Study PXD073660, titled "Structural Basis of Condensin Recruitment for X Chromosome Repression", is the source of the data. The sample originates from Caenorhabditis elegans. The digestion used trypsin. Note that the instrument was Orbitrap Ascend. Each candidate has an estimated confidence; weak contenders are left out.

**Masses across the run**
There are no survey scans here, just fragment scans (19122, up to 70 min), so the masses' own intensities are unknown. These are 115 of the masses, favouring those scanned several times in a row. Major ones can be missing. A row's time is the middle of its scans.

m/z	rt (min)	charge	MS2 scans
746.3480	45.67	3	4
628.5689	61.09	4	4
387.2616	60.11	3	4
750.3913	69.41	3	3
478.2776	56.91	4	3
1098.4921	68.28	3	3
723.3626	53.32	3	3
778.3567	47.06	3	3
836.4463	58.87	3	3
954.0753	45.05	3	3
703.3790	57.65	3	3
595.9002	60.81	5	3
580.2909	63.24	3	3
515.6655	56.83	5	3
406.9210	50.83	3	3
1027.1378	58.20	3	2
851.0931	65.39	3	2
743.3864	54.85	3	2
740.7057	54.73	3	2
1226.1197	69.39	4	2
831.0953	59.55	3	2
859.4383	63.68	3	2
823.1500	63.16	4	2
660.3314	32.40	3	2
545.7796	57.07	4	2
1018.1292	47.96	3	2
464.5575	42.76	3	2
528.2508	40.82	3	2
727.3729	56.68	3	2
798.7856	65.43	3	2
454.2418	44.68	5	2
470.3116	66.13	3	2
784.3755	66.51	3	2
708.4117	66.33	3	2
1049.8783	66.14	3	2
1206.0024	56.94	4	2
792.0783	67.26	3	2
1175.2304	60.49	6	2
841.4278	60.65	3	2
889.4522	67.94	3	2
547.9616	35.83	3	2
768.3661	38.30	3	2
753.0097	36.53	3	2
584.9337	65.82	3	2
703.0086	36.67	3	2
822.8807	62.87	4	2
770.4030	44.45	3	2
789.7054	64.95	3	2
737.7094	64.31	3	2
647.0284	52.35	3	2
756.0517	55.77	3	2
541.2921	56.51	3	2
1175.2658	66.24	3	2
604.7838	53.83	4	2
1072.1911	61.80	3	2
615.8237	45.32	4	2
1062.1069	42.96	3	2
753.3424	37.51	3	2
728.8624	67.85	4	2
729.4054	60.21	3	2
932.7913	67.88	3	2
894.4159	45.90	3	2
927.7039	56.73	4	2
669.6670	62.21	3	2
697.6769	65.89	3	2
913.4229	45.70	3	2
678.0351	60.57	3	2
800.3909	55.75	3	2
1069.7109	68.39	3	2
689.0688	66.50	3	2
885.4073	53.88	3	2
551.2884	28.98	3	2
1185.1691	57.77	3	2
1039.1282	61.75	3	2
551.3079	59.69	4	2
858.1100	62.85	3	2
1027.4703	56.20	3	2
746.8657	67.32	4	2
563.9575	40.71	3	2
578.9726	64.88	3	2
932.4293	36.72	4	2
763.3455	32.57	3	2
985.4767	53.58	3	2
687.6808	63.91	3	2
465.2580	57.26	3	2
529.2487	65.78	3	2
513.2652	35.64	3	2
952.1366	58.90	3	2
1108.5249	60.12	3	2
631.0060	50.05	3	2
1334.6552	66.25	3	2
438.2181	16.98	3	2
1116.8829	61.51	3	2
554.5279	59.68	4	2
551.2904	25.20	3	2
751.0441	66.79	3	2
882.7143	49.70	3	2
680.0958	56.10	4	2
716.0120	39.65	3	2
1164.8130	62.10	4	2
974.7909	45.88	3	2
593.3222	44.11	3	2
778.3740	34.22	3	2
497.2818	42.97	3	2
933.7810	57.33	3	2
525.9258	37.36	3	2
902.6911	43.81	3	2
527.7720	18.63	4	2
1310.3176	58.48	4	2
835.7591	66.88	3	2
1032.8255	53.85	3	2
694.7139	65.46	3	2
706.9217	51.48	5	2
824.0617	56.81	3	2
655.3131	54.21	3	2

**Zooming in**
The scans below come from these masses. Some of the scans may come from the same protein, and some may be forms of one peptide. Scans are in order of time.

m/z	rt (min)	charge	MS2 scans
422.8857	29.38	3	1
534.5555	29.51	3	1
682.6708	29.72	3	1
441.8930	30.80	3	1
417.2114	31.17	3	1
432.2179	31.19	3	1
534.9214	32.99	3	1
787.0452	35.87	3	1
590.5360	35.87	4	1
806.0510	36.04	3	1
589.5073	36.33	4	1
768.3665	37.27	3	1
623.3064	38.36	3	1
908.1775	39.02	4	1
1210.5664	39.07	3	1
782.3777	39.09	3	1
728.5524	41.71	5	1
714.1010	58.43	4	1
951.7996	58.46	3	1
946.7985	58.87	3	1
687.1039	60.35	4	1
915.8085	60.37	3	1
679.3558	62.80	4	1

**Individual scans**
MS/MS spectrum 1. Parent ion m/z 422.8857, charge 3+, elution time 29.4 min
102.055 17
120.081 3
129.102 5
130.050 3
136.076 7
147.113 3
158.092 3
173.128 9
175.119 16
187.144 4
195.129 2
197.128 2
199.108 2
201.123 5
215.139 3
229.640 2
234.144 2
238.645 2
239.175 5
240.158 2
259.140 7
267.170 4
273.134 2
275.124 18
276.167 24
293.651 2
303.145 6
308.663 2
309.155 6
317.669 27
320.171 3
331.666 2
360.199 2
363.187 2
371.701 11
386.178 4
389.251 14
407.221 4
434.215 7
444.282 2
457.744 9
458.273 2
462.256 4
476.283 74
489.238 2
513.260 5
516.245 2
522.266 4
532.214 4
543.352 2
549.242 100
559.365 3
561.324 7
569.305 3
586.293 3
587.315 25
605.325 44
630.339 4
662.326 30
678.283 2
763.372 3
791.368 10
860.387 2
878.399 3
Identified fragments:
ion	m/z
imm E	102.055
imm Y	136.076
y1-NH3+	158.092
int(SL-CO)	173.128
y1+	175.119
int(LT-CO)	187.144
y3++	195.129
int(LT-H2O)	197.128
int(SL)	201.123
int(LT)	215.139
y4-H2O++	229.640
y4++	238.645
y2-NH3+	259.140
b4++	275.124
y2+	276.167
b2-NH3+	303.145
b2+	320.171
b5++	331.666
int(RND)	386.178
y3+	389.251
b3+	434.215
y4-H2O+	458.273
y4+	476.283
b4-NH3+	532.214
b4+	549.242
y5-H2O+	587.315
y5+	605.325
b5+	662.326
a6+	763.372
b6+	791.368
b7-H2O+	860.387
b7+	878.399
Matches:
1. YRNDLESLTR (99%)

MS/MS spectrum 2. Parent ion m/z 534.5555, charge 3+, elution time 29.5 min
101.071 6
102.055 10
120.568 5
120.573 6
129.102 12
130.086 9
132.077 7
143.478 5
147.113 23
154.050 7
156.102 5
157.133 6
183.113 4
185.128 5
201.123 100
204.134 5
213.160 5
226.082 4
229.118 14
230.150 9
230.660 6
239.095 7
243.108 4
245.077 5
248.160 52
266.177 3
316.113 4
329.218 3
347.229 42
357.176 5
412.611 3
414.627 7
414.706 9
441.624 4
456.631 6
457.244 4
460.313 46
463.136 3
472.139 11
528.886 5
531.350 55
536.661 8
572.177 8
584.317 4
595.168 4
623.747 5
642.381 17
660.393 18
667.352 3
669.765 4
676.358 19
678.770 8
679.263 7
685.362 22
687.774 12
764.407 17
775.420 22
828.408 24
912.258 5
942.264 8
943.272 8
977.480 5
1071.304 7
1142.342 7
Identified fragments: no assignments
Matches: no peptide assigned

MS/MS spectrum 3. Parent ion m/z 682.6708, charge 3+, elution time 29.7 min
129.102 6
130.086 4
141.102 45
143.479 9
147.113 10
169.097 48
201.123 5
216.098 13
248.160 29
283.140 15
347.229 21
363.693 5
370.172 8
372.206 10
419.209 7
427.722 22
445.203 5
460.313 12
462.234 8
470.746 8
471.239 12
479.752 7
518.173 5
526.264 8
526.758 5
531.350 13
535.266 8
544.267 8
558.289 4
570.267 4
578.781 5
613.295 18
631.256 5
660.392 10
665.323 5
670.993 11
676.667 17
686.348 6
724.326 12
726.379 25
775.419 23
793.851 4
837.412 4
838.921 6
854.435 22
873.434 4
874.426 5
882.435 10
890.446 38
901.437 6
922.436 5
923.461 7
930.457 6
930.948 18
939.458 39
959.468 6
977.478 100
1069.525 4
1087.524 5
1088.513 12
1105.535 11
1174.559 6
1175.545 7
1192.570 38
Identified fragments:
ion	m/z
y1-H2O+	129.102
y1-NH3+	130.086
a2+	141.102
y1+	147.113
b2+	169.097
int(VT)	201.123
int(QS)	216.098
y2+	248.160
b3+	283.140
y3+	347.229
b7++	363.693
b4+	370.172
b8-NH3++	419.209
b8++	427.722
int(NSKD)	445.203
y4+	460.313
b9-H2O++	462.234
b9++	471.239
b10-H2O++	526.264
b10-NH3++	526.758
y5+	531.350
b10++	535.266
y10-H2O++	544.267
b11-NH3++	570.267
b11++	578.781
b6+	613.295
y6+	660.392
prec-H2O+++	676.667
b7+	726.379
y7+	775.419
b15++	793.851
b8-NH3+	837.412
y15++	838.921
b8+	854.435
y16++	882.435
y8+	890.446
b9-H2O+	923.461
y17-H2O++	930.457
y17-NH3++	930.948
y17++	939.458
y9-H2O+	959.468
y9+	977.478
b10+	1069.525
y10-H2O+	1087.524
y10-NH3+	1088.513
y10+	1105.535
y11-H2O+	1174.559
y11-NH3+	1175.545
y11+	1192.570
Matches:
1. [Delta:H(2)C(2)]-AANSKDIQSQSDDEALVTK (45%)

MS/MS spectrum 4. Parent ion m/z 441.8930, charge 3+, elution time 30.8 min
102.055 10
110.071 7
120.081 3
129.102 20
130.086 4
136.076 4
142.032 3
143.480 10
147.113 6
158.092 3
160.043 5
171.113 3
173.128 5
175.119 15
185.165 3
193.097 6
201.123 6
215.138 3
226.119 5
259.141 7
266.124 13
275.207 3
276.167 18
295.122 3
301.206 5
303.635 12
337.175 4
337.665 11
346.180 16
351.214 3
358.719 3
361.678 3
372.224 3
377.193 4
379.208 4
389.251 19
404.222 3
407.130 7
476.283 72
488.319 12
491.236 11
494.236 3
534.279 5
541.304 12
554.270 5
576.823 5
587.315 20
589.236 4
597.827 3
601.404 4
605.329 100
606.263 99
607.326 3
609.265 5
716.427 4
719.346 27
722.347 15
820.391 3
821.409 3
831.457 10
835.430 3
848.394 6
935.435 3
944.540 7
Relative to scan 1, this peptide measures about 57.02 Da heavier. The peaks in common include that scan's y1+, y2+, y3+, y4+ and y5+. Moved by the same mass, divided by the ion's charge: that scan's b2+ to 377.193, b3+ to 491.236, b4+ to 606.263, b4++ to 303.635, b5+ to 719.346.
Identified fragments:
ion	m/z
imm E	102.055
imm Y	136.076
y1-NH3+	158.092
int(SL-CO)	173.128
y1+	175.119
a1+	193.097
int(SL)	201.123
int(LT)	215.138
y2-NH3+	259.141
y2+	276.167
b4-NH3++	295.122
b4++	303.635
y3-NH3+	372.224
b2+	377.193
y3+	389.251
y4+	476.283
b3+	491.236
y5-H2O+	587.315
b4-NH3+	589.236
y5+	605.329
b4+	606.263
b5+	719.346
a6+	820.391
b6+	848.394
Matches:
1. [Carbamidomethyl]-YRNDLESLTR (75%)

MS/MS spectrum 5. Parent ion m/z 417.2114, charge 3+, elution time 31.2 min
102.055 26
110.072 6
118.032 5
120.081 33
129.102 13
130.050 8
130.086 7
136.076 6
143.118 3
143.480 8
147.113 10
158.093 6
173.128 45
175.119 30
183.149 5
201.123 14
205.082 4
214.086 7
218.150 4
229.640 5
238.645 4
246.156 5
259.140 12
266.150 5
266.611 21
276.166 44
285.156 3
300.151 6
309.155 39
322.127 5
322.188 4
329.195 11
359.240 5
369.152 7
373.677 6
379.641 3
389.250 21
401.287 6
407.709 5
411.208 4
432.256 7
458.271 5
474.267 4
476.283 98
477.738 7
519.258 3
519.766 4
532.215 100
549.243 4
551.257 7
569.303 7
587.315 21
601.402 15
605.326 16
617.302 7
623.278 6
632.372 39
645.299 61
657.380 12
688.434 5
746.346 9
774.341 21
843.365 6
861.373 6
Against scan 1, the neutral mass is about 17.02 Da lighter. Shared peaks include that scan's y1+, y2+, y3+, y4+, y4++ and y5+. Shifted by that mass, divided by the ion's charge: scan 1's b4+ to 532.215, b4++ to 266.611, b5+ to 645.299, b6+ to 774.341, b7+ to 861.373.
Identified fragments:
ion	m/z
imm E	102.055
imm Y	136.076
y1-NH3+	158.093
int(SL-CO)	173.128
y1+	175.119
int(SL)	201.123
y4-H2O++	229.640
y4++	238.645
y2-NH3+	259.140
b4++	266.611
y2+	276.166
int(RN[Ammonia-loss]D)	369.152
y3+	389.250
prec-H2O+++	411.208
y4-H2O+	458.271
y4+	476.283
b4+	532.215
y5-H2O+	587.315
y5+	605.326
a5+	617.302
b5+	645.299
a6+	746.346
b6+	774.341
b7-H2O+	843.365
b7+	861.373
Matches:
1. YRN[Ammonia-loss]DLESLTR (70%)

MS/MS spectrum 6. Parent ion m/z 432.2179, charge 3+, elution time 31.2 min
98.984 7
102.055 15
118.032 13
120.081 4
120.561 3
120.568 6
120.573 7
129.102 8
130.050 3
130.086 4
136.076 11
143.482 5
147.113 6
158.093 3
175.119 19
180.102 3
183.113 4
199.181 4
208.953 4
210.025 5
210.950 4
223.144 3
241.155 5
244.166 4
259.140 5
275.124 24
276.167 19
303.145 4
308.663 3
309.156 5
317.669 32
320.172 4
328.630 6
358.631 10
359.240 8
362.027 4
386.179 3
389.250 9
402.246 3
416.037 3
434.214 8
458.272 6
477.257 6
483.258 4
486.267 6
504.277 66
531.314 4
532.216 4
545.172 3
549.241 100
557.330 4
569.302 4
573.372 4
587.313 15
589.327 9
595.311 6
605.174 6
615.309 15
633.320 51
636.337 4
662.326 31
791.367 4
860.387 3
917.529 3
Compared with scan 1, the neutral mass is about 28.00 Da heavier. Recurring here: that scan's b3+, b4+, b4++, b5+, b6+, y1+, y2+ and y3+. Moved by the same mass: that scan's y4+ to 504.277, y5+ to 633.320.
Identified fragments:
ion	m/z
imm E	102.055
imm Y	136.076
y1-NH3+	158.093
y1+	175.119
y2-NH3+	259.140
b4++	275.124
y2+	276.167
b2-NH3+	303.145
b2+	320.172
int(RND)	386.179
y3+	389.250
b3+	434.214
y4-H2O+	486.267
y4+	504.277
b4-NH3+	532.216
b4+	549.241
y5-H2O+	615.309
y5+	633.320
b5+	662.326
b6+	791.367
Matches:
1. YRNDLES[Formyl]LTR (90%)

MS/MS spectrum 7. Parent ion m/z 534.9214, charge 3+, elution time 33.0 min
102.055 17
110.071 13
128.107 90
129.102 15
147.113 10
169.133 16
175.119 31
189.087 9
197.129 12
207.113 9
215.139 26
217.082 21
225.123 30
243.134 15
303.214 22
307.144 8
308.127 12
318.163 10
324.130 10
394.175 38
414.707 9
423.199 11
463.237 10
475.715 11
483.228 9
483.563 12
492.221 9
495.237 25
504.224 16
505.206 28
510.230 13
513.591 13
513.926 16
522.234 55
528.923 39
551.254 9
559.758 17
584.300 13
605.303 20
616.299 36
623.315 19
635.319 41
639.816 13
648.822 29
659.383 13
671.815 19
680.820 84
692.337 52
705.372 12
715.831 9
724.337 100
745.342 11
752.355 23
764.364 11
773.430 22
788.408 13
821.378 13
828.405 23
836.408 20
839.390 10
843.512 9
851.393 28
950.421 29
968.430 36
Identified fragments:
ion	m/z
imm E	102.055
imm H	110.071
y1-H2O+	129.102
y1+	147.113
y2+	307.144
y5++	318.163
b3+	324.130
y3+	394.175
b4+	423.199
b9-H2O++	475.715
b5-H2O+	492.221
y4-H2O+	504.224
y4-NH3+	505.206
b5+	510.230
y4+	522.234
b6+	623.315
y5+	635.319
b7+	752.355
y6+	764.364
b8-H2O+	821.378
b8+	839.390
y7+	851.393
b9-H2O+	950.421
b9+	968.430
Matches:
1. GEHVSIESEIQSC[Carbamidomethyl]K (99%)

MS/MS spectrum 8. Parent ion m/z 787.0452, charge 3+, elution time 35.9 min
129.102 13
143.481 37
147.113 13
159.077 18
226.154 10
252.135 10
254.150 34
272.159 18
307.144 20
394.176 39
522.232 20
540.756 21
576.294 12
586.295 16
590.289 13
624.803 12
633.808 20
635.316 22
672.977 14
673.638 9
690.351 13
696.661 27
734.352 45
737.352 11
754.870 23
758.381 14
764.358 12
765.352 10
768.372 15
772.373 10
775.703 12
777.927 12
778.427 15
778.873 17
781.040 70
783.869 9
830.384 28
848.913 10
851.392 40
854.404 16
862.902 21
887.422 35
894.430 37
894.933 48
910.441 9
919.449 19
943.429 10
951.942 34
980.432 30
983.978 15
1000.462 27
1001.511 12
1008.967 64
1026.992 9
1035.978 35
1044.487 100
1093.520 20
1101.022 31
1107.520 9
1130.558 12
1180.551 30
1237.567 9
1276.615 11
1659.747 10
Against scan 7, this peptide measures about 756.37 Da heavier. Shared peaks include that scan's y1+, y2+, y3+, y4+, y5+, y6+ and y7+.
Identified fragments:
ion	m/z
y1-H2O+	129.102
y1+	147.113
b2+	159.077
b3-H2O+	254.150
b3+	272.159
y2+	307.144
y3+	394.176
y4+	522.232
b10++	540.756
b11++	590.289
b12-H2O++	624.803
b12++	633.808
y5+	635.316
b13++	690.351
y18+++	696.661
y19+++	734.352
y12++	737.352
b14++	754.870
y6+	764.358
prec-H2O+++	781.040
y14++	830.384
y7+	851.392
b16++	862.902
y15++	894.430
y15++ isotope	894.933
b17-H2O++	910.441
b17++	919.449
y16-NH3++	943.429
y16++	951.942
y8+	980.432
y17-NH3++	1000.462
y17++	1008.967
b19++	1026.992
y18-NH3++	1035.978
y18++	1044.487
y9+	1093.520
y19++	1101.022
y10+	1180.551
y14+	1659.747
Matches:
1. GTIANDKGEH[Carbamidomethyl]VSIESEIQSC[Carbamidomethyl]K (70%)

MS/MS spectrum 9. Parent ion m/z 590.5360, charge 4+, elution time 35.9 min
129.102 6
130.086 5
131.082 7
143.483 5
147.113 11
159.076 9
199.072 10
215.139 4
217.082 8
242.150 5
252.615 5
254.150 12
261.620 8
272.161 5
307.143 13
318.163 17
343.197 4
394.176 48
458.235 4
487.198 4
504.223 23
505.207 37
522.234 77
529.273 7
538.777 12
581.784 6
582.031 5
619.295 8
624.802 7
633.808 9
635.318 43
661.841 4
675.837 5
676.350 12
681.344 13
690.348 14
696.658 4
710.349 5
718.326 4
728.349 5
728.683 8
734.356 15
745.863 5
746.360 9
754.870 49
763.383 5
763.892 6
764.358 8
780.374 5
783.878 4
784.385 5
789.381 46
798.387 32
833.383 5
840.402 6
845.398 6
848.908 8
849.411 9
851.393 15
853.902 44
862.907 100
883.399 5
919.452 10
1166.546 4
Identified fragments:
ion	m/z
y1-H2O+	129.102
y1-NH3+	130.086
a2+	131.082
y1+	147.113
b2+	159.076
int(ES-H2O)	199.072
int(TI)	215.139
int(ES)	217.082
int(IQ)	242.150
y4-H2O++	252.615
b3-H2O+	254.150
y4++	261.620
b3+	272.161
y2+	307.143
y5++	318.163
b4+	343.197
y3+	394.176
y4-H2O+	504.223
y4-NH3+	505.207
y4+	522.234
b12-H2O++	624.802
b12++	633.808
y5+	635.318
b13-H2O++	681.344
b13++	690.348
y18+++	696.658
y12-H2O++	728.349
y19+++	734.356
b14-H2O++	745.863
b14-H2O++ isotope	746.360
b14++	754.870
y6+	764.358
b15-H2O++	789.381
b15++	798.387
y7-H2O+	833.383
y7+	851.393
b16-H2O++	853.902
b16++	862.907
b17++	919.452
Matches:
1. GTIANDKGEH[Carbamidomethyl]VSIESEIQSC[Carbamidomethyl]K (25%)
2. GTIANDK[Carbamidomethyl]GEHVSIESEIQSC[Carbamidomethyl]K (25%)
3. GTIANDKGE[Carbamidomethyl]HVSIESEIQSC[Carbamidomethyl]K (10%)
4. GTIAND[Carbamidomethyl]KGEHVSIESEIQSC[Carbamidomethyl]K (10%)
Positional isomers that this scan does not fully resolve.

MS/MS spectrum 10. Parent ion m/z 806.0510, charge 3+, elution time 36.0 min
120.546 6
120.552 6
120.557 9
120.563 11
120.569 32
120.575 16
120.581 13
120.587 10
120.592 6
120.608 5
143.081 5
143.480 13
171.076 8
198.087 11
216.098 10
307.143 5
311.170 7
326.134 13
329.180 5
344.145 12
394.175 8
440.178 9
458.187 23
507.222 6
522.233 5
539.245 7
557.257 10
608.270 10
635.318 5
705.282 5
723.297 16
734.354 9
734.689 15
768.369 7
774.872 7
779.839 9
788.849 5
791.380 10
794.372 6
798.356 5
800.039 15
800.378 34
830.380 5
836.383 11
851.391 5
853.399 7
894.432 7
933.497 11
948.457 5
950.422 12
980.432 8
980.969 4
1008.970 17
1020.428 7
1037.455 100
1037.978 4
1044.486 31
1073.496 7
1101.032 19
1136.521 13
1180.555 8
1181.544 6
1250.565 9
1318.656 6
Identified fragments:
ion	m/z
y2+	307.143
int(IQS-H2O)	311.170
int(IQS)	329.180
y3+	394.175
y4+	522.233
y5+	635.318
prec-H2O+++	800.039
prec-NH3+++	800.378
y7+	851.391
b8-H2O+	853.399
y8+	980.432
y10+	1180.555
Matches:
1. GTIANDK[Glutaryl]GEHVSIESEIQSC[Carbamidomethyl]K (35%)

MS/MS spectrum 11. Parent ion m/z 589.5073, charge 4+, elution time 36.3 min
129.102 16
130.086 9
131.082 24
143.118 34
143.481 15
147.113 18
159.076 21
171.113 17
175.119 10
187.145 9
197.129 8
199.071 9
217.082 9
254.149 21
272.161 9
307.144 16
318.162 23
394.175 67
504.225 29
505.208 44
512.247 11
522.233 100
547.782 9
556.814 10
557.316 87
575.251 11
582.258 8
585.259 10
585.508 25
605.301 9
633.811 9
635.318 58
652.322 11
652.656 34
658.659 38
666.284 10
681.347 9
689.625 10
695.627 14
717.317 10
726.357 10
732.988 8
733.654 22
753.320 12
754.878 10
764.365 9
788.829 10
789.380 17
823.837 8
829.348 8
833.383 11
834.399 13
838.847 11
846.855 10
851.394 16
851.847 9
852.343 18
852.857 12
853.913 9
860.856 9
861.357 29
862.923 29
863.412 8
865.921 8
Relative to scan 7, the neutral mass is about 752.26 Da heavier. Recurring here: that scan's y1+, y2+, y3+, y4+, y5+, y5++, y6+ and y7+.
Identified fragments:
ion	m/z
y1-H2O+	129.102
y1-NH3+	130.086
a2+	131.082
y1+	147.113
b2+	159.076
int(SE-H2O)	199.071
int(SE)	217.082
b3-H2O+	254.149
b3+	272.161
y2+	307.144
y5++	318.162
y3+	394.175
y4-H2O+	504.225
y4-NH3+	505.208
b10++	512.247
y4+	522.233
y20++++	575.251
prec-NH3++++	585.259
prec-NH3++++ isotope	585.508
b12++	605.301
y5+	635.318
y19+++	732.988
y6+	764.365
y7-H2O+	833.383
y7+	851.394
b16-H2O++	851.847
b16-NH3++	852.343
b16++	860.856
Matches:
1. GTIANDKGEHVSIESEIQSC[Carbamidomethyl]K, carrying an iron(III) ion in place of three protons (+52.911 Da) at an undetermined site (90%)

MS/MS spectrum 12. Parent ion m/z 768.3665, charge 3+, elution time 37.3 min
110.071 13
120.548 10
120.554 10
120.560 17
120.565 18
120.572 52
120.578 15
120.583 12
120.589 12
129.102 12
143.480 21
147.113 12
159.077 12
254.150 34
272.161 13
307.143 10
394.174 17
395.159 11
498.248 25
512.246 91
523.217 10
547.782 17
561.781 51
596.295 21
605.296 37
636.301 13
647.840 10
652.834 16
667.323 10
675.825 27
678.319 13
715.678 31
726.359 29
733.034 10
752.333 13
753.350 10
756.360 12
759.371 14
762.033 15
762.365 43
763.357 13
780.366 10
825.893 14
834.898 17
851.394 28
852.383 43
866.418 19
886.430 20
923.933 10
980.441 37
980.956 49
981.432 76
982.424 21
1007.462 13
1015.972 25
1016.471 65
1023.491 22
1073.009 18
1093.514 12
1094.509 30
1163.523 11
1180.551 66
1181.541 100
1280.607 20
Compared with scan 11, this peptide measures about 51.92 Da lighter. Shared peaks include scan 11's b2+, b3+, b10++, b12++, y1+, y2+ and y3+. Shifted by that mass, divided by the ion's charge: scan 11's y19+++ to 715.678.
Identified fragments:
ion	m/z
imm H	110.071
y1-H2O+	129.102
y1+	147.113
b2+	159.077
b3-H2O+	254.150
b3+	272.161
y2+	307.143
y3+	394.174
b10++	512.246
y4+	523.217
b11++	561.781
b12-H2O++	596.295
b12++	605.296
y5+	636.301
b13-H2O++	652.834
y19+++	715.678
b14++	726.359
prec-H2O+++	762.365
b16-NH3++	825.893
y7+	852.383
y15++	866.418
b9+	886.430
y16++	923.933
y17++	980.956
y8+	981.432
y18-H2O++	1007.462
y18++	1016.471
b10+	1023.491
y19++	1073.009
y9+	1094.509
y10-H2O+	1163.523
y10+	1181.541
y11+	1280.607
Matches:
1. GTIANDKGEHVSIESEIQ[Deamidated]SC[Carbamidomethyl]K (98%)

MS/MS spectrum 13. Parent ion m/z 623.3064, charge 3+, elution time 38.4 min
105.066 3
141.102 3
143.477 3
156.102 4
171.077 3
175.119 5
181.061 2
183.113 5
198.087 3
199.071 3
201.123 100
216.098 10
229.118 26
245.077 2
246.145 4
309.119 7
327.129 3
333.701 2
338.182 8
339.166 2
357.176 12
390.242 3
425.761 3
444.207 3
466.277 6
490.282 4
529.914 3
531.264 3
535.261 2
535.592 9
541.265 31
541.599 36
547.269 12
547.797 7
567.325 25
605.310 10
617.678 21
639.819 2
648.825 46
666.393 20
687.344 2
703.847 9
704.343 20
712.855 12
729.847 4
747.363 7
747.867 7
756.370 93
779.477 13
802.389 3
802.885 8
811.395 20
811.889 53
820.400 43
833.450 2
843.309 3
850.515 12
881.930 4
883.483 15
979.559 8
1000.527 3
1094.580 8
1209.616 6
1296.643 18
Identified fragments:
ion	m/z
y1+	175.119
int(QS-H2O)	198.087
a2+	201.123
int(QS)	216.098
b2+	229.118
int(DE)	245.077
y5++	333.701
y2+	338.182
b3-H2O+	339.166
b3+	357.176
y6++	390.242
y7++	425.761
b4+	444.207
y3+	466.277
y8++	490.282
y14+++	547.269
y9++	547.797
y4+	567.325
y10++	605.310
y11-H2O++	639.819
y11++	648.825
y5+	666.393
y12-H2O++	703.847
y12-NH3++	704.343
y12++	712.855
y13-H2O++	747.363
y13-H2O++ isotope	747.867
y13++	756.370
y6+	779.477
y14-H2O++	811.395
y14-NH3++	811.889
y14++	820.400
y7+	850.515
y8+	979.559
y9+	1094.580
y10+	1209.616
y11+	1296.643
Matches:
1. DIQSQSDDEALVTKYR (99%)

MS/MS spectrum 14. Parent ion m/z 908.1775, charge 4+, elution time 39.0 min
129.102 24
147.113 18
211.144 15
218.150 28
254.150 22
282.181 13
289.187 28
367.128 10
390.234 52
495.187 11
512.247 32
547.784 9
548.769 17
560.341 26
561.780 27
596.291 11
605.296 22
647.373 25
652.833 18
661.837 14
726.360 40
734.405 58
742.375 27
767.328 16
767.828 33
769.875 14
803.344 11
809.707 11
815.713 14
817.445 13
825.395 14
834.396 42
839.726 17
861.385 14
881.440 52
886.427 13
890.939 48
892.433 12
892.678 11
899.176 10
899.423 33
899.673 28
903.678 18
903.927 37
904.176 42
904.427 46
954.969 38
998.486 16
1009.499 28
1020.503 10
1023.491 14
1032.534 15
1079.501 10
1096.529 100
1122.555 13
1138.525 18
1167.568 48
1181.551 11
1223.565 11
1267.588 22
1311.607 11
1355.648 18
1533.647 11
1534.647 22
Against scan 11, this peptide measures about 1274.68 Da heavier. The peaks in common include scan 11's b10++, b12++ and y1+.
Identified fragments:
ion	m/z
y1-H2O+	129.102
y1+	147.113
y2+	218.150
b3-H2O+	254.150
y3+	289.187
int(SC[Trioxidation]K)	367.128
y4+	390.234
int(QSC[Trioxidation]K)	495.187
b10++	512.247
y11++	548.769
y6+	560.341
b11++	561.780
b12-H2O++	596.291
b12++	605.296
y7+	647.373
b13-H2O++	652.833
b13++	661.837
b14++	726.360
y8+	734.405
y15++	742.375
b15++	769.875
y9-CH4SO+	817.445
b16-H2O++	825.395
b16++	834.396
y17++	861.385
y9+	881.440
b9+	886.427
b17++	890.939
prec-H2O++++	903.678
prec-NH3++++	903.927
prec-NH3++++ isotope	904.176
prec-NH3++++ 2nd isotope	904.427
b18++	954.969
b19++	998.486
y10+	1009.499
b10+	1023.491
y11-CH4SO+	1032.534
y11-NH3+	1079.501
y11+	1096.529
b11+	1122.555
y12+	1167.568
b22++	1181.551
b23-NH3++	1223.565
b24++	1267.588
y14+	1355.648
Matches:
1. GTIANDKGEHVSIESEIQSC[Trioxidation]KSTASQM[Oxidation]SSGITAAK (85%)

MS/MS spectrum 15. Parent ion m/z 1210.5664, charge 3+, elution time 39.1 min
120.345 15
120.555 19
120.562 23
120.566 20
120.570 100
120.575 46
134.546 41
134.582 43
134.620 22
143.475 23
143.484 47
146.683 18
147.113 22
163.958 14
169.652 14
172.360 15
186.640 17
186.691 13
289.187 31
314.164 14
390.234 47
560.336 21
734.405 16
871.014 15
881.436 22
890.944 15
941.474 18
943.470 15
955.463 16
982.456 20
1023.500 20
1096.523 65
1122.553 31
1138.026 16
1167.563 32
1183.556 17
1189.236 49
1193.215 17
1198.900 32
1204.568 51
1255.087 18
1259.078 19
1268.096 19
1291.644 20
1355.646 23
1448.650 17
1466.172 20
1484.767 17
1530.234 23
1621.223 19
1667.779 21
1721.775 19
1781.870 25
Identified fragments:
ion	m/z
y1+	147.113
y3+	289.187
y4+	390.234
y6+	560.336
y8+	734.405
y9+	881.436
b17++	890.944
b10+	1023.500
y11+	1096.523
b11+	1122.553
b21++	1138.026
y12+	1167.563
prec-CH4SO+++	1189.236
prec-H2O+++	1204.568
b24-NH3++	1259.078
y14-CH4SO+	1291.644
y14+	1355.646
b27++	1448.650
b16+	1667.779
y17+	1721.775
Matches:
1. GTIANDKGEHVSIESEIQSC[Trioxidation]KSTASQM[Oxidation]SSGITAAK (35%)

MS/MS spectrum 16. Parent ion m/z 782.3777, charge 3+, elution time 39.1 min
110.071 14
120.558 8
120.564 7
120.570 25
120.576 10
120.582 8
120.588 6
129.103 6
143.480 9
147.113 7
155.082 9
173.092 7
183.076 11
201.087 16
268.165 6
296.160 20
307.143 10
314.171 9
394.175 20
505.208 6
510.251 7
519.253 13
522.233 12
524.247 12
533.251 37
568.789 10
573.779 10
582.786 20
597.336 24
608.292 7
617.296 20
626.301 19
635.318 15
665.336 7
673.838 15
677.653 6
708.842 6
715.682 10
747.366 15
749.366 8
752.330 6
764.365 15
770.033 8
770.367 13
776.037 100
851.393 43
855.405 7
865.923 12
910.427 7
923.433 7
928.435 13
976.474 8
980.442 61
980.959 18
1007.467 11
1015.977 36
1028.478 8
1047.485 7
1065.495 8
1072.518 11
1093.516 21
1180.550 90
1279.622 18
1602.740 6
Against scan 11, this peptide measures about 9.89 Da lighter. Recurring here: scan 11's y1+, y2+, y3+, y4+, y5+, y6+ and y7+.
Identified fragments:
ion	m/z
imm H	110.071
y1-H2O+	129.103
y1+	147.113
y2+	307.143
y3+	394.175
y4-NH3+	505.208
y4+	522.233
y5+	635.318
y18+++	677.653
y12++	708.842
y6+	764.365
y7+	851.393
y15++	865.923
y16++	923.433
b18++	976.474
y8+	980.442
y18-NH3++	1007.467
y18++	1015.977
y19++	1072.518
y9+	1093.516
y10+	1180.550
y11+	1279.622
y14+	1602.740
Matches:
1. [Carbamyl]-GTIANDKGEHVSIESEIQSC[Carbamidomethyl]K (70%)

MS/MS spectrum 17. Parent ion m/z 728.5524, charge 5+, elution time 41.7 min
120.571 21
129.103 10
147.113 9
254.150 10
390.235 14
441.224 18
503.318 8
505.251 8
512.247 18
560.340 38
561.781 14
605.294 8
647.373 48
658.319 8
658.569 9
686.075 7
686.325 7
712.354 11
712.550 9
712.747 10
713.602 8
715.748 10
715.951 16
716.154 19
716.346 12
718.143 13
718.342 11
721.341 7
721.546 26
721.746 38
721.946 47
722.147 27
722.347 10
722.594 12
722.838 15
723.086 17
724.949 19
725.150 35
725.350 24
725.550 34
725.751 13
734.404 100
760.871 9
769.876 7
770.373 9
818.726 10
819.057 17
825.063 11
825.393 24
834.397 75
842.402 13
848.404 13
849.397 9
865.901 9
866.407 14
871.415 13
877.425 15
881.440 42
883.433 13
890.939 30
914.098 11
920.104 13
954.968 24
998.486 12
Compared with scan 14, the neutral mass is about 9.04 Da heavier. Recurring here: that scan's b18++, b19++, y1+, y4+, y6+, y7+, y8+ and y9+. Shifted by that mass, divided by the ion's charge: that scan's y17++ to 865.901.
Identified fragments:
ion	m/z
y1-H2O+	129.103
y1+	147.113
b3-H2O+	254.150
y4+	390.235
y9++	441.224
y5+	503.318
y10++	505.251
b10++	512.247
y6+	560.340
b11++	561.781
b12++	605.294
y7+	647.373
prec-CH4SO^5	715.748
prec-CH4SO^5 isotope	715.951
prec-CH4SO^5 2nd isotope	716.154
prec-H2O^5	724.949
prec-NH3^5	725.150
prec-NH3^5 isotope	725.350
prec-NH3^5 2nd isotope	725.550
prec-NH3^5 3rd isotope	725.751
y8+	734.404
b15-H2O++	760.871
b15++	769.876
b15++ isotope	770.373
b16-H2O++	825.393
b16++	834.397
b24+++	848.404
y17++	865.901
y17++ isotope	866.407
b25+++	877.425
y9+	881.440
b17++	890.939
b26+++	920.104
b18++	954.968
b19++	998.486
Matches:
1. GTIANDKGEHVSIESEIQSC[Carbamidomethyl]KSTASQM[Oxidation]SSGITAAK (99%)

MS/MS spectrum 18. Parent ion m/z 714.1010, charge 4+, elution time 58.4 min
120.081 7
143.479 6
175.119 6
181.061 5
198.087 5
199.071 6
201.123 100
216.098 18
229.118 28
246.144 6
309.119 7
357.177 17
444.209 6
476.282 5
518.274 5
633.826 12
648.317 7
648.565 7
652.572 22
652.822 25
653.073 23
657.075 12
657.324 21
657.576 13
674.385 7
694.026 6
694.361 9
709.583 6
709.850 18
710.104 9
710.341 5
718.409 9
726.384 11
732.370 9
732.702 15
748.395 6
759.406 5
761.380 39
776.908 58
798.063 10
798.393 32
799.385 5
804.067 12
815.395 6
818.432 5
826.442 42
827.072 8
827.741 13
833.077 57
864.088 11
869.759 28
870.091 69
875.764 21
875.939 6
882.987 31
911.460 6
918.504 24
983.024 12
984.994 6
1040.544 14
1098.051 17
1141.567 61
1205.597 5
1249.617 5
Relative to scan 13, this peptide measures about 985.48 Da heavier. The peaks in common include scan 13's b2+, b3+, b4+ and y1+. Moved by the same mass, divided by the ion's charge: scan 13's y5++ to 826.442 (y13++ here), y6++ to 882.987 (y14++ here), y7++ to 918.504 (y15++ here), y8++ to 983.024 (y16++ here), y9++ to 1040.544 (y17++ here).
Identified fragments:
ion	m/z
y1+	175.119
int(QS-H2O)	198.087
a2+	201.123
int(QS)	216.098
b2+	229.118
b3+	357.177
b4+	444.209
y4+	476.282
y12+++	518.274
y10++	633.826
y22++++	657.075
y22++++ isotope	657.324
y22++++ 2nd isotope	657.576
y17+++	694.026
y17+++ isotope	694.361
prec-NH3++++	709.850
prec-NH3++++ isotope	710.104
y6+	718.409
y11++	726.384
y18+++	732.370
y18+++ isotope	732.702
y19+++	761.380
y12++	776.908
y20+++	804.067
y13++	826.442
y21+++	833.077
y22+++	875.764
y14++	882.987
y15++	918.504
y16++	983.024
y17++	1040.544
y18++	1098.051
y19++	1141.567
y20++	1205.597
y10-NH3+	1249.617
Matches:
1. DIQSQSDDEALVTK[Carbamidomethyl]YRNDLESLTR (90%)

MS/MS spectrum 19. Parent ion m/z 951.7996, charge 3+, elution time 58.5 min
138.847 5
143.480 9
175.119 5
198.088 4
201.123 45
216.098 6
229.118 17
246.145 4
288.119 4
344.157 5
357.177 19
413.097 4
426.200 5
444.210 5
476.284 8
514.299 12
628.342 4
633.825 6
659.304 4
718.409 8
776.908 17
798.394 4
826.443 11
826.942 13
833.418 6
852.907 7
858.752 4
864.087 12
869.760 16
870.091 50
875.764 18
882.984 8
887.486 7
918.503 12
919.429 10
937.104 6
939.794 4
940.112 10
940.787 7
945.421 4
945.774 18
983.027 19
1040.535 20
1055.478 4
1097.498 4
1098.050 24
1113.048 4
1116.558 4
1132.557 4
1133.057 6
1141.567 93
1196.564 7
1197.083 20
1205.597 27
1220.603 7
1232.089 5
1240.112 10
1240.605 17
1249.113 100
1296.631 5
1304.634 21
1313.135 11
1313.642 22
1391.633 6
The same neutral mass as scan 18, at another charge and at about the same time. The peaks in common include scan 18's y14++, y15++, y16++, y17++, y18++, y19++, y20++ and y22+++.
Identified fragments:
ion	m/z
y1+	175.119
int(QS-H2O)	198.088
a2+	201.123
int(QS)	216.098
b2+	229.118
int(QSQ)	344.157
b3+	357.177
b4-H2O+	426.200
b4+	444.210
y4+	476.284
y10++	633.825
b6+	659.304
y6+	718.409
y12++	776.908
y13++	826.443
y13++ isotope	826.942
y22+++	875.764
y14++	882.984
y15++	918.503
y16++	983.027
y17++	1040.535
y18++	1098.050
y19-H2O++	1132.557
y19-NH3++	1133.057
y19++	1141.567
y20-NH3++	1197.083
y20++	1205.597
y21-H2O++	1240.112
y21-NH3++	1240.605
y21++	1249.113
y22-NH3++	1304.634
y22++	1313.135
y22++ isotope	1313.642
Matches:
1. DIQSQSDDEALVTK[Carbamidomethyl]YRNDLESLTR (70%)

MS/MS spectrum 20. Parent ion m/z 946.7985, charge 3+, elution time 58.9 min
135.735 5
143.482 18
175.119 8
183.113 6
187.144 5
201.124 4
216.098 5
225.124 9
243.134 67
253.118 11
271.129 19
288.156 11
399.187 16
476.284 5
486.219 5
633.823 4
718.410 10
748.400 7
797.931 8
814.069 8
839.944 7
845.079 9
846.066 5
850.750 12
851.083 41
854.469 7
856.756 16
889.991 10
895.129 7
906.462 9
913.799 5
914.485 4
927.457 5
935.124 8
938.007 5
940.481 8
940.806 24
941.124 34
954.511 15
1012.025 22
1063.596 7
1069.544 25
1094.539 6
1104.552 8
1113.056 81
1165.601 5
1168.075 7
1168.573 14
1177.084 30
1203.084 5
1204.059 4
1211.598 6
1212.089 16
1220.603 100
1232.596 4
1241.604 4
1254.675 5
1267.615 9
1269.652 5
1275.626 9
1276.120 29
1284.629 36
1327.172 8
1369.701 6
Relative to scan 18, the neutral mass is about 15.00 Da lighter. Shared peaks include that scan's y1+, y4+, y6+ and y10++.
Identified fragments:
ion	m/z
y1+	175.119
int(VT-H2O)	183.113
int(VT)	201.124
int(QS)	216.098
a2+	243.134
b2-H2O+	253.118
b2+	271.129
b3+	399.187
y4+	476.284
b4+	486.219
y10++	633.823
y6+	718.410
y12++	748.400
y13++	797.931
y21+++	814.069
y14++	854.469
y22+++	856.756
y15++	889.991
prec-NH3+++	941.124
y16++	954.511
y17++	1012.025
y18++	1069.544
y19-NH3++	1104.552
y19++	1113.056
y20-H2O++	1168.075
y20-NH3++	1168.573
y20++	1177.084
y21-H2O++	1211.598
y21-NH3++	1212.089
y21++	1220.603
y22-H2O++	1275.626
y22-NH3++	1276.120
y22++	1284.629
Matches:
1. [Acetyl]-DIQSQSDDEALVTKYRNDLESLTR (75%)

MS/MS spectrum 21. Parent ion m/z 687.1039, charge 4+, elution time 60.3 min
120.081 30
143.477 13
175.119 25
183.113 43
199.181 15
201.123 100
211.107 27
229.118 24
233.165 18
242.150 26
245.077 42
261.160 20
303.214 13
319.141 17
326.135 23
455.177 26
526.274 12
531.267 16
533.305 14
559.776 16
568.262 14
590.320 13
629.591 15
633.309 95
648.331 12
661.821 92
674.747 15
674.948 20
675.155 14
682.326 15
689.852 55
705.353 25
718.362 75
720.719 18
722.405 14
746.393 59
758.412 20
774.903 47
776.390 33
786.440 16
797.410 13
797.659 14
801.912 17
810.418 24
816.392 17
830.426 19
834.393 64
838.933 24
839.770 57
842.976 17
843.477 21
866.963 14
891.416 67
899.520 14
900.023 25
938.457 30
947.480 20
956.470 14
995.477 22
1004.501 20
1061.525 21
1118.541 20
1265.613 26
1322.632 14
Identified fragments:
ion	m/z
imm F	120.081
y1+	175.119
a2+	201.123
b2-H2O+	211.107
b2+	229.118
int(QL)	242.150
int(DE)	245.077
y2+	303.214
int(GFN)	319.141
b3-H2O+	326.135
b4-H2O+	455.177
b9-H2O++	526.274
y4+	533.305
y9++	559.776
b5-H2O+	568.262
y10++	633.309
y11++	661.821
y5+	705.353
y12++	718.362
y18+++	720.719
y19+++	758.412
y13++	774.903
y6+	776.390
y14-NH3++	830.426
y14++	838.933
y21+++	839.770
y7+	891.416
b8-H2O+	938.457
b8+	956.470
y8+	1004.501
y9+	1118.541
y10+	1265.613
y11+	1322.632
Matches:
1. EVDEINKQLQLLGFNIDAD[Carbamidomethyl]TEKR (50%)
2. EVDEINKQLQLLGFNIDADTE[Carbamidomethyl]KR (20%)
Positional isomers that this scan does not fully resolve.

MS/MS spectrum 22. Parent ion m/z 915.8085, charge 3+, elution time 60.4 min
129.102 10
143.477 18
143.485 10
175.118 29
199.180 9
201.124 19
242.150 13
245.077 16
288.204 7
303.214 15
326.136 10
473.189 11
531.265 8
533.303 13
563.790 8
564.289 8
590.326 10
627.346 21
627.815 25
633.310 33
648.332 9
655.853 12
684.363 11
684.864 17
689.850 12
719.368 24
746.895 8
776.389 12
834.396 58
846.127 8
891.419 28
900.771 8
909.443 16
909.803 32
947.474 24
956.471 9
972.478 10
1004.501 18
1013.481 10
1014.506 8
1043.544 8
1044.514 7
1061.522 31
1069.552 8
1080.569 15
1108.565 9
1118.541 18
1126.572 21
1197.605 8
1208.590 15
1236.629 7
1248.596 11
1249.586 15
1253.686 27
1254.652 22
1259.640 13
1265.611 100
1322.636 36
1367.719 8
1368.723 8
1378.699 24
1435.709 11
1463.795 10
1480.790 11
Identified fragments:
ion	m/z
y1+	175.118
a2+	201.124
int(QL)	242.150
int(DE)	245.077
y2+	303.214
b3-H2O+	326.136
b4+	473.189
y9++	531.265
y4+	533.303
b9++	563.790
b9++ isotope	564.289
b10++	627.815
y11++	633.310
y5+	648.332
b11++	684.363
b11++ isotope	684.864
y12++	689.850
y6+	719.368
y7+	834.396
prec-H2O+++	909.803
y8+	947.474
b8+	1013.481
y9+	1061.522
y18++	1080.569
b9-H2O+	1108.565
b9+	1126.572
y10+	1208.590
b10-H2O+	1236.629
y11-NH3+	1248.596
y11+	1265.611
b11+	1367.719
b11+ isotope	1368.723
y12+	1378.699
b12+	1480.790
Matches:
1. EVDEINK[Carbamidomethyl]QLQLLGFNIDADTEKR (70%)

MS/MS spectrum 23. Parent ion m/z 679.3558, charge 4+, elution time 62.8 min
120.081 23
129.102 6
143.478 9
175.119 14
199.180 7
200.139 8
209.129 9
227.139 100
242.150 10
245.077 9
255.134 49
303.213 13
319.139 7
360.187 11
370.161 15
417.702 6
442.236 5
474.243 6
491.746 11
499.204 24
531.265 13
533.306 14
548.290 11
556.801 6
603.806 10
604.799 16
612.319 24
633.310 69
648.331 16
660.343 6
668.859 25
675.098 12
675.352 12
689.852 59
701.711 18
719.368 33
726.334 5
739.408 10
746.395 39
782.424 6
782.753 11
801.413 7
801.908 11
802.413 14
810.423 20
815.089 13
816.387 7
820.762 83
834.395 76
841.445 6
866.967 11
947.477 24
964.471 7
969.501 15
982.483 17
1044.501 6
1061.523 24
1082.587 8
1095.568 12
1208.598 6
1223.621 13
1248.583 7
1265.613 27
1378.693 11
Identified fragments:
ion	m/z
imm F	120.081
y1+	175.119
a2+	227.139
int(QL)	242.150
int(DE)	245.077
b2+	255.134
y2+	303.213
int(GFN)	319.139
y6++	360.187
b3+	370.161
y7++	417.702
y8++	474.243
b8++	491.746
b4+	499.204
y9++	531.265
y4+	533.306
b9++	548.290
b10-NH3++	603.806
y10++	604.799
b10++	612.319
y11++	633.310
y5+	648.331
b11-NH3++	660.343
b11++	668.859
prec-NH3++++	675.098
prec-NH3++++ isotope	675.352
y12++	689.852
y18+++	701.711
y6+	719.368
b6+	726.334
y19+++	739.408
y13++	746.395
y20+++	782.424
y20+++ isotope	782.753
y14-H2O++	801.413
y14-NH3++	801.908
y14-NH3++ isotope	802.413
y14++	810.423
y7-H2O+	816.387
y21+++	820.762
y7+	834.395
y15++	866.967
y8+	947.477
b8-H2O+	964.471
b8+	982.483
y9-NH3+	1044.501
y9+	1061.523
b9+	1095.568
y10+	1208.598
b10+	1223.621
y11-NH3+	1248.583
y11+	1265.613
y12+	1378.693
Matches:
1. [Delta:H(2)C(2)]-EVDEINKQLQLLGFNIDADTEKR (85%)

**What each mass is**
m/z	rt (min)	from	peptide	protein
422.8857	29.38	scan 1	YRNDLESLTR	mix-1
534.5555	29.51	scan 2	unknown	-
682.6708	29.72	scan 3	[Delta:H(2)C(2)]-AANSKDIQSQSDDEALVTK (only a guess)	mix-1, if the peptide is right
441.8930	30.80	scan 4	[Carbamidomethyl]-YRNDLESLTR (uncertain)	mix-1, if the peptide is right
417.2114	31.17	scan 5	YRN[Ammonia-loss]DLESLTR (uncertain)	mix-1, if the peptide is right
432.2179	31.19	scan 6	YRNDLES[Formyl]LTR	mix-1
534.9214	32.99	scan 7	GEHVSIESEIQSC[Carbamidomethyl]K	mix-1
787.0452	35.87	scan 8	GTIANDKGEH[Carbamidomethyl]VSIESEIQSC[Carbamidomethyl]K (uncertain)	mix-1, if the peptide is right
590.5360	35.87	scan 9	GTIANDKGEH[Carbamidomethyl]VSIESEIQSC[Carbamidomethyl]K (only a guess)	mix-1, if the peptide is right
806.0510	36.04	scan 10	GTIANDK[Glutaryl]GEHVSIESEIQSC[Carbamidomethyl]K (only a guess)	mix-1, if the peptide is right
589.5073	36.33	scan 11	GTIANDKGEHVSIESEIQSC[Carbamidomethyl]K, carrying an iron(III) ion in place of three protons (+52.911 Da) at an undetermined site	mix-1
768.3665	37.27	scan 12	GTIANDKGEHVSIESEIQ[Deamidated]SC[Carbamidomethyl]K	mix-1
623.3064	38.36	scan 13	DIQSQSDDEALVTKYR	mix-1
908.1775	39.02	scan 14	GTIANDKGEHVSIESEIQSC[Trioxidation]KSTASQM[Oxidation]SSGITAAK	mix-1
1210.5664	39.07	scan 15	GTIANDKGEHVSIESEIQSC[Trioxidation]KSTASQM[Oxidation]SSGITAAK (only a guess)	mix-1, if the peptide is right
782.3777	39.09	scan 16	[Carbamyl]-GTIANDKGEHVSIESEIQSC[Carbamidomethyl]K (uncertain)	mix-1, if the peptide is right
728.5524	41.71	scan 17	GTIANDKGEHVSIESEIQSC[Carbamidomethyl]KSTASQM[Oxidation]SSGITAAK	mix-1
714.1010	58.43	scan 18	DIQSQSDDEALVTK[Carbamidomethyl]YRNDLESLTR	mix-1
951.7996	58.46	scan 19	DIQSQSDDEALVTK[Carbamidomethyl]YRNDLESLTR (uncertain)	mix-1, if the peptide is right
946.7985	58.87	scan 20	[Acetyl]-DIQSQSDDEALVTKYRNDLESLTR (uncertain)	mix-1, if the peptide is right
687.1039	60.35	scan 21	EVDEINKQLQLLGFNIDAD[Carbamidomethyl]TEKR (uncertain)	mix-1, if the peptide is right
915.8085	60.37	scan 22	EVDEINK[Carbamidomethyl]QLQLLGFNIDADTEKR (uncertain)	mix-1, if the peptide is right
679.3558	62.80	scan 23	[Delta:H(2)C(2)]-EVDEINKQLQLLGFNIDADTEKR	mix-1

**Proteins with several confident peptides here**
- Scans 1, 6, 7, 11, 12, 13, 14, 17, 18 and 23: 7 peptides of Mitotic chromosome and X-chromosome-associated protein mix-1 (mix-1, Q09591). These scans cover residues 361-419 and 456-478 of its 1244 residues. Scans 3, 4, 5, 8, 9, 10, 15, 16, 19, 20, 21 and 22 may belong here too.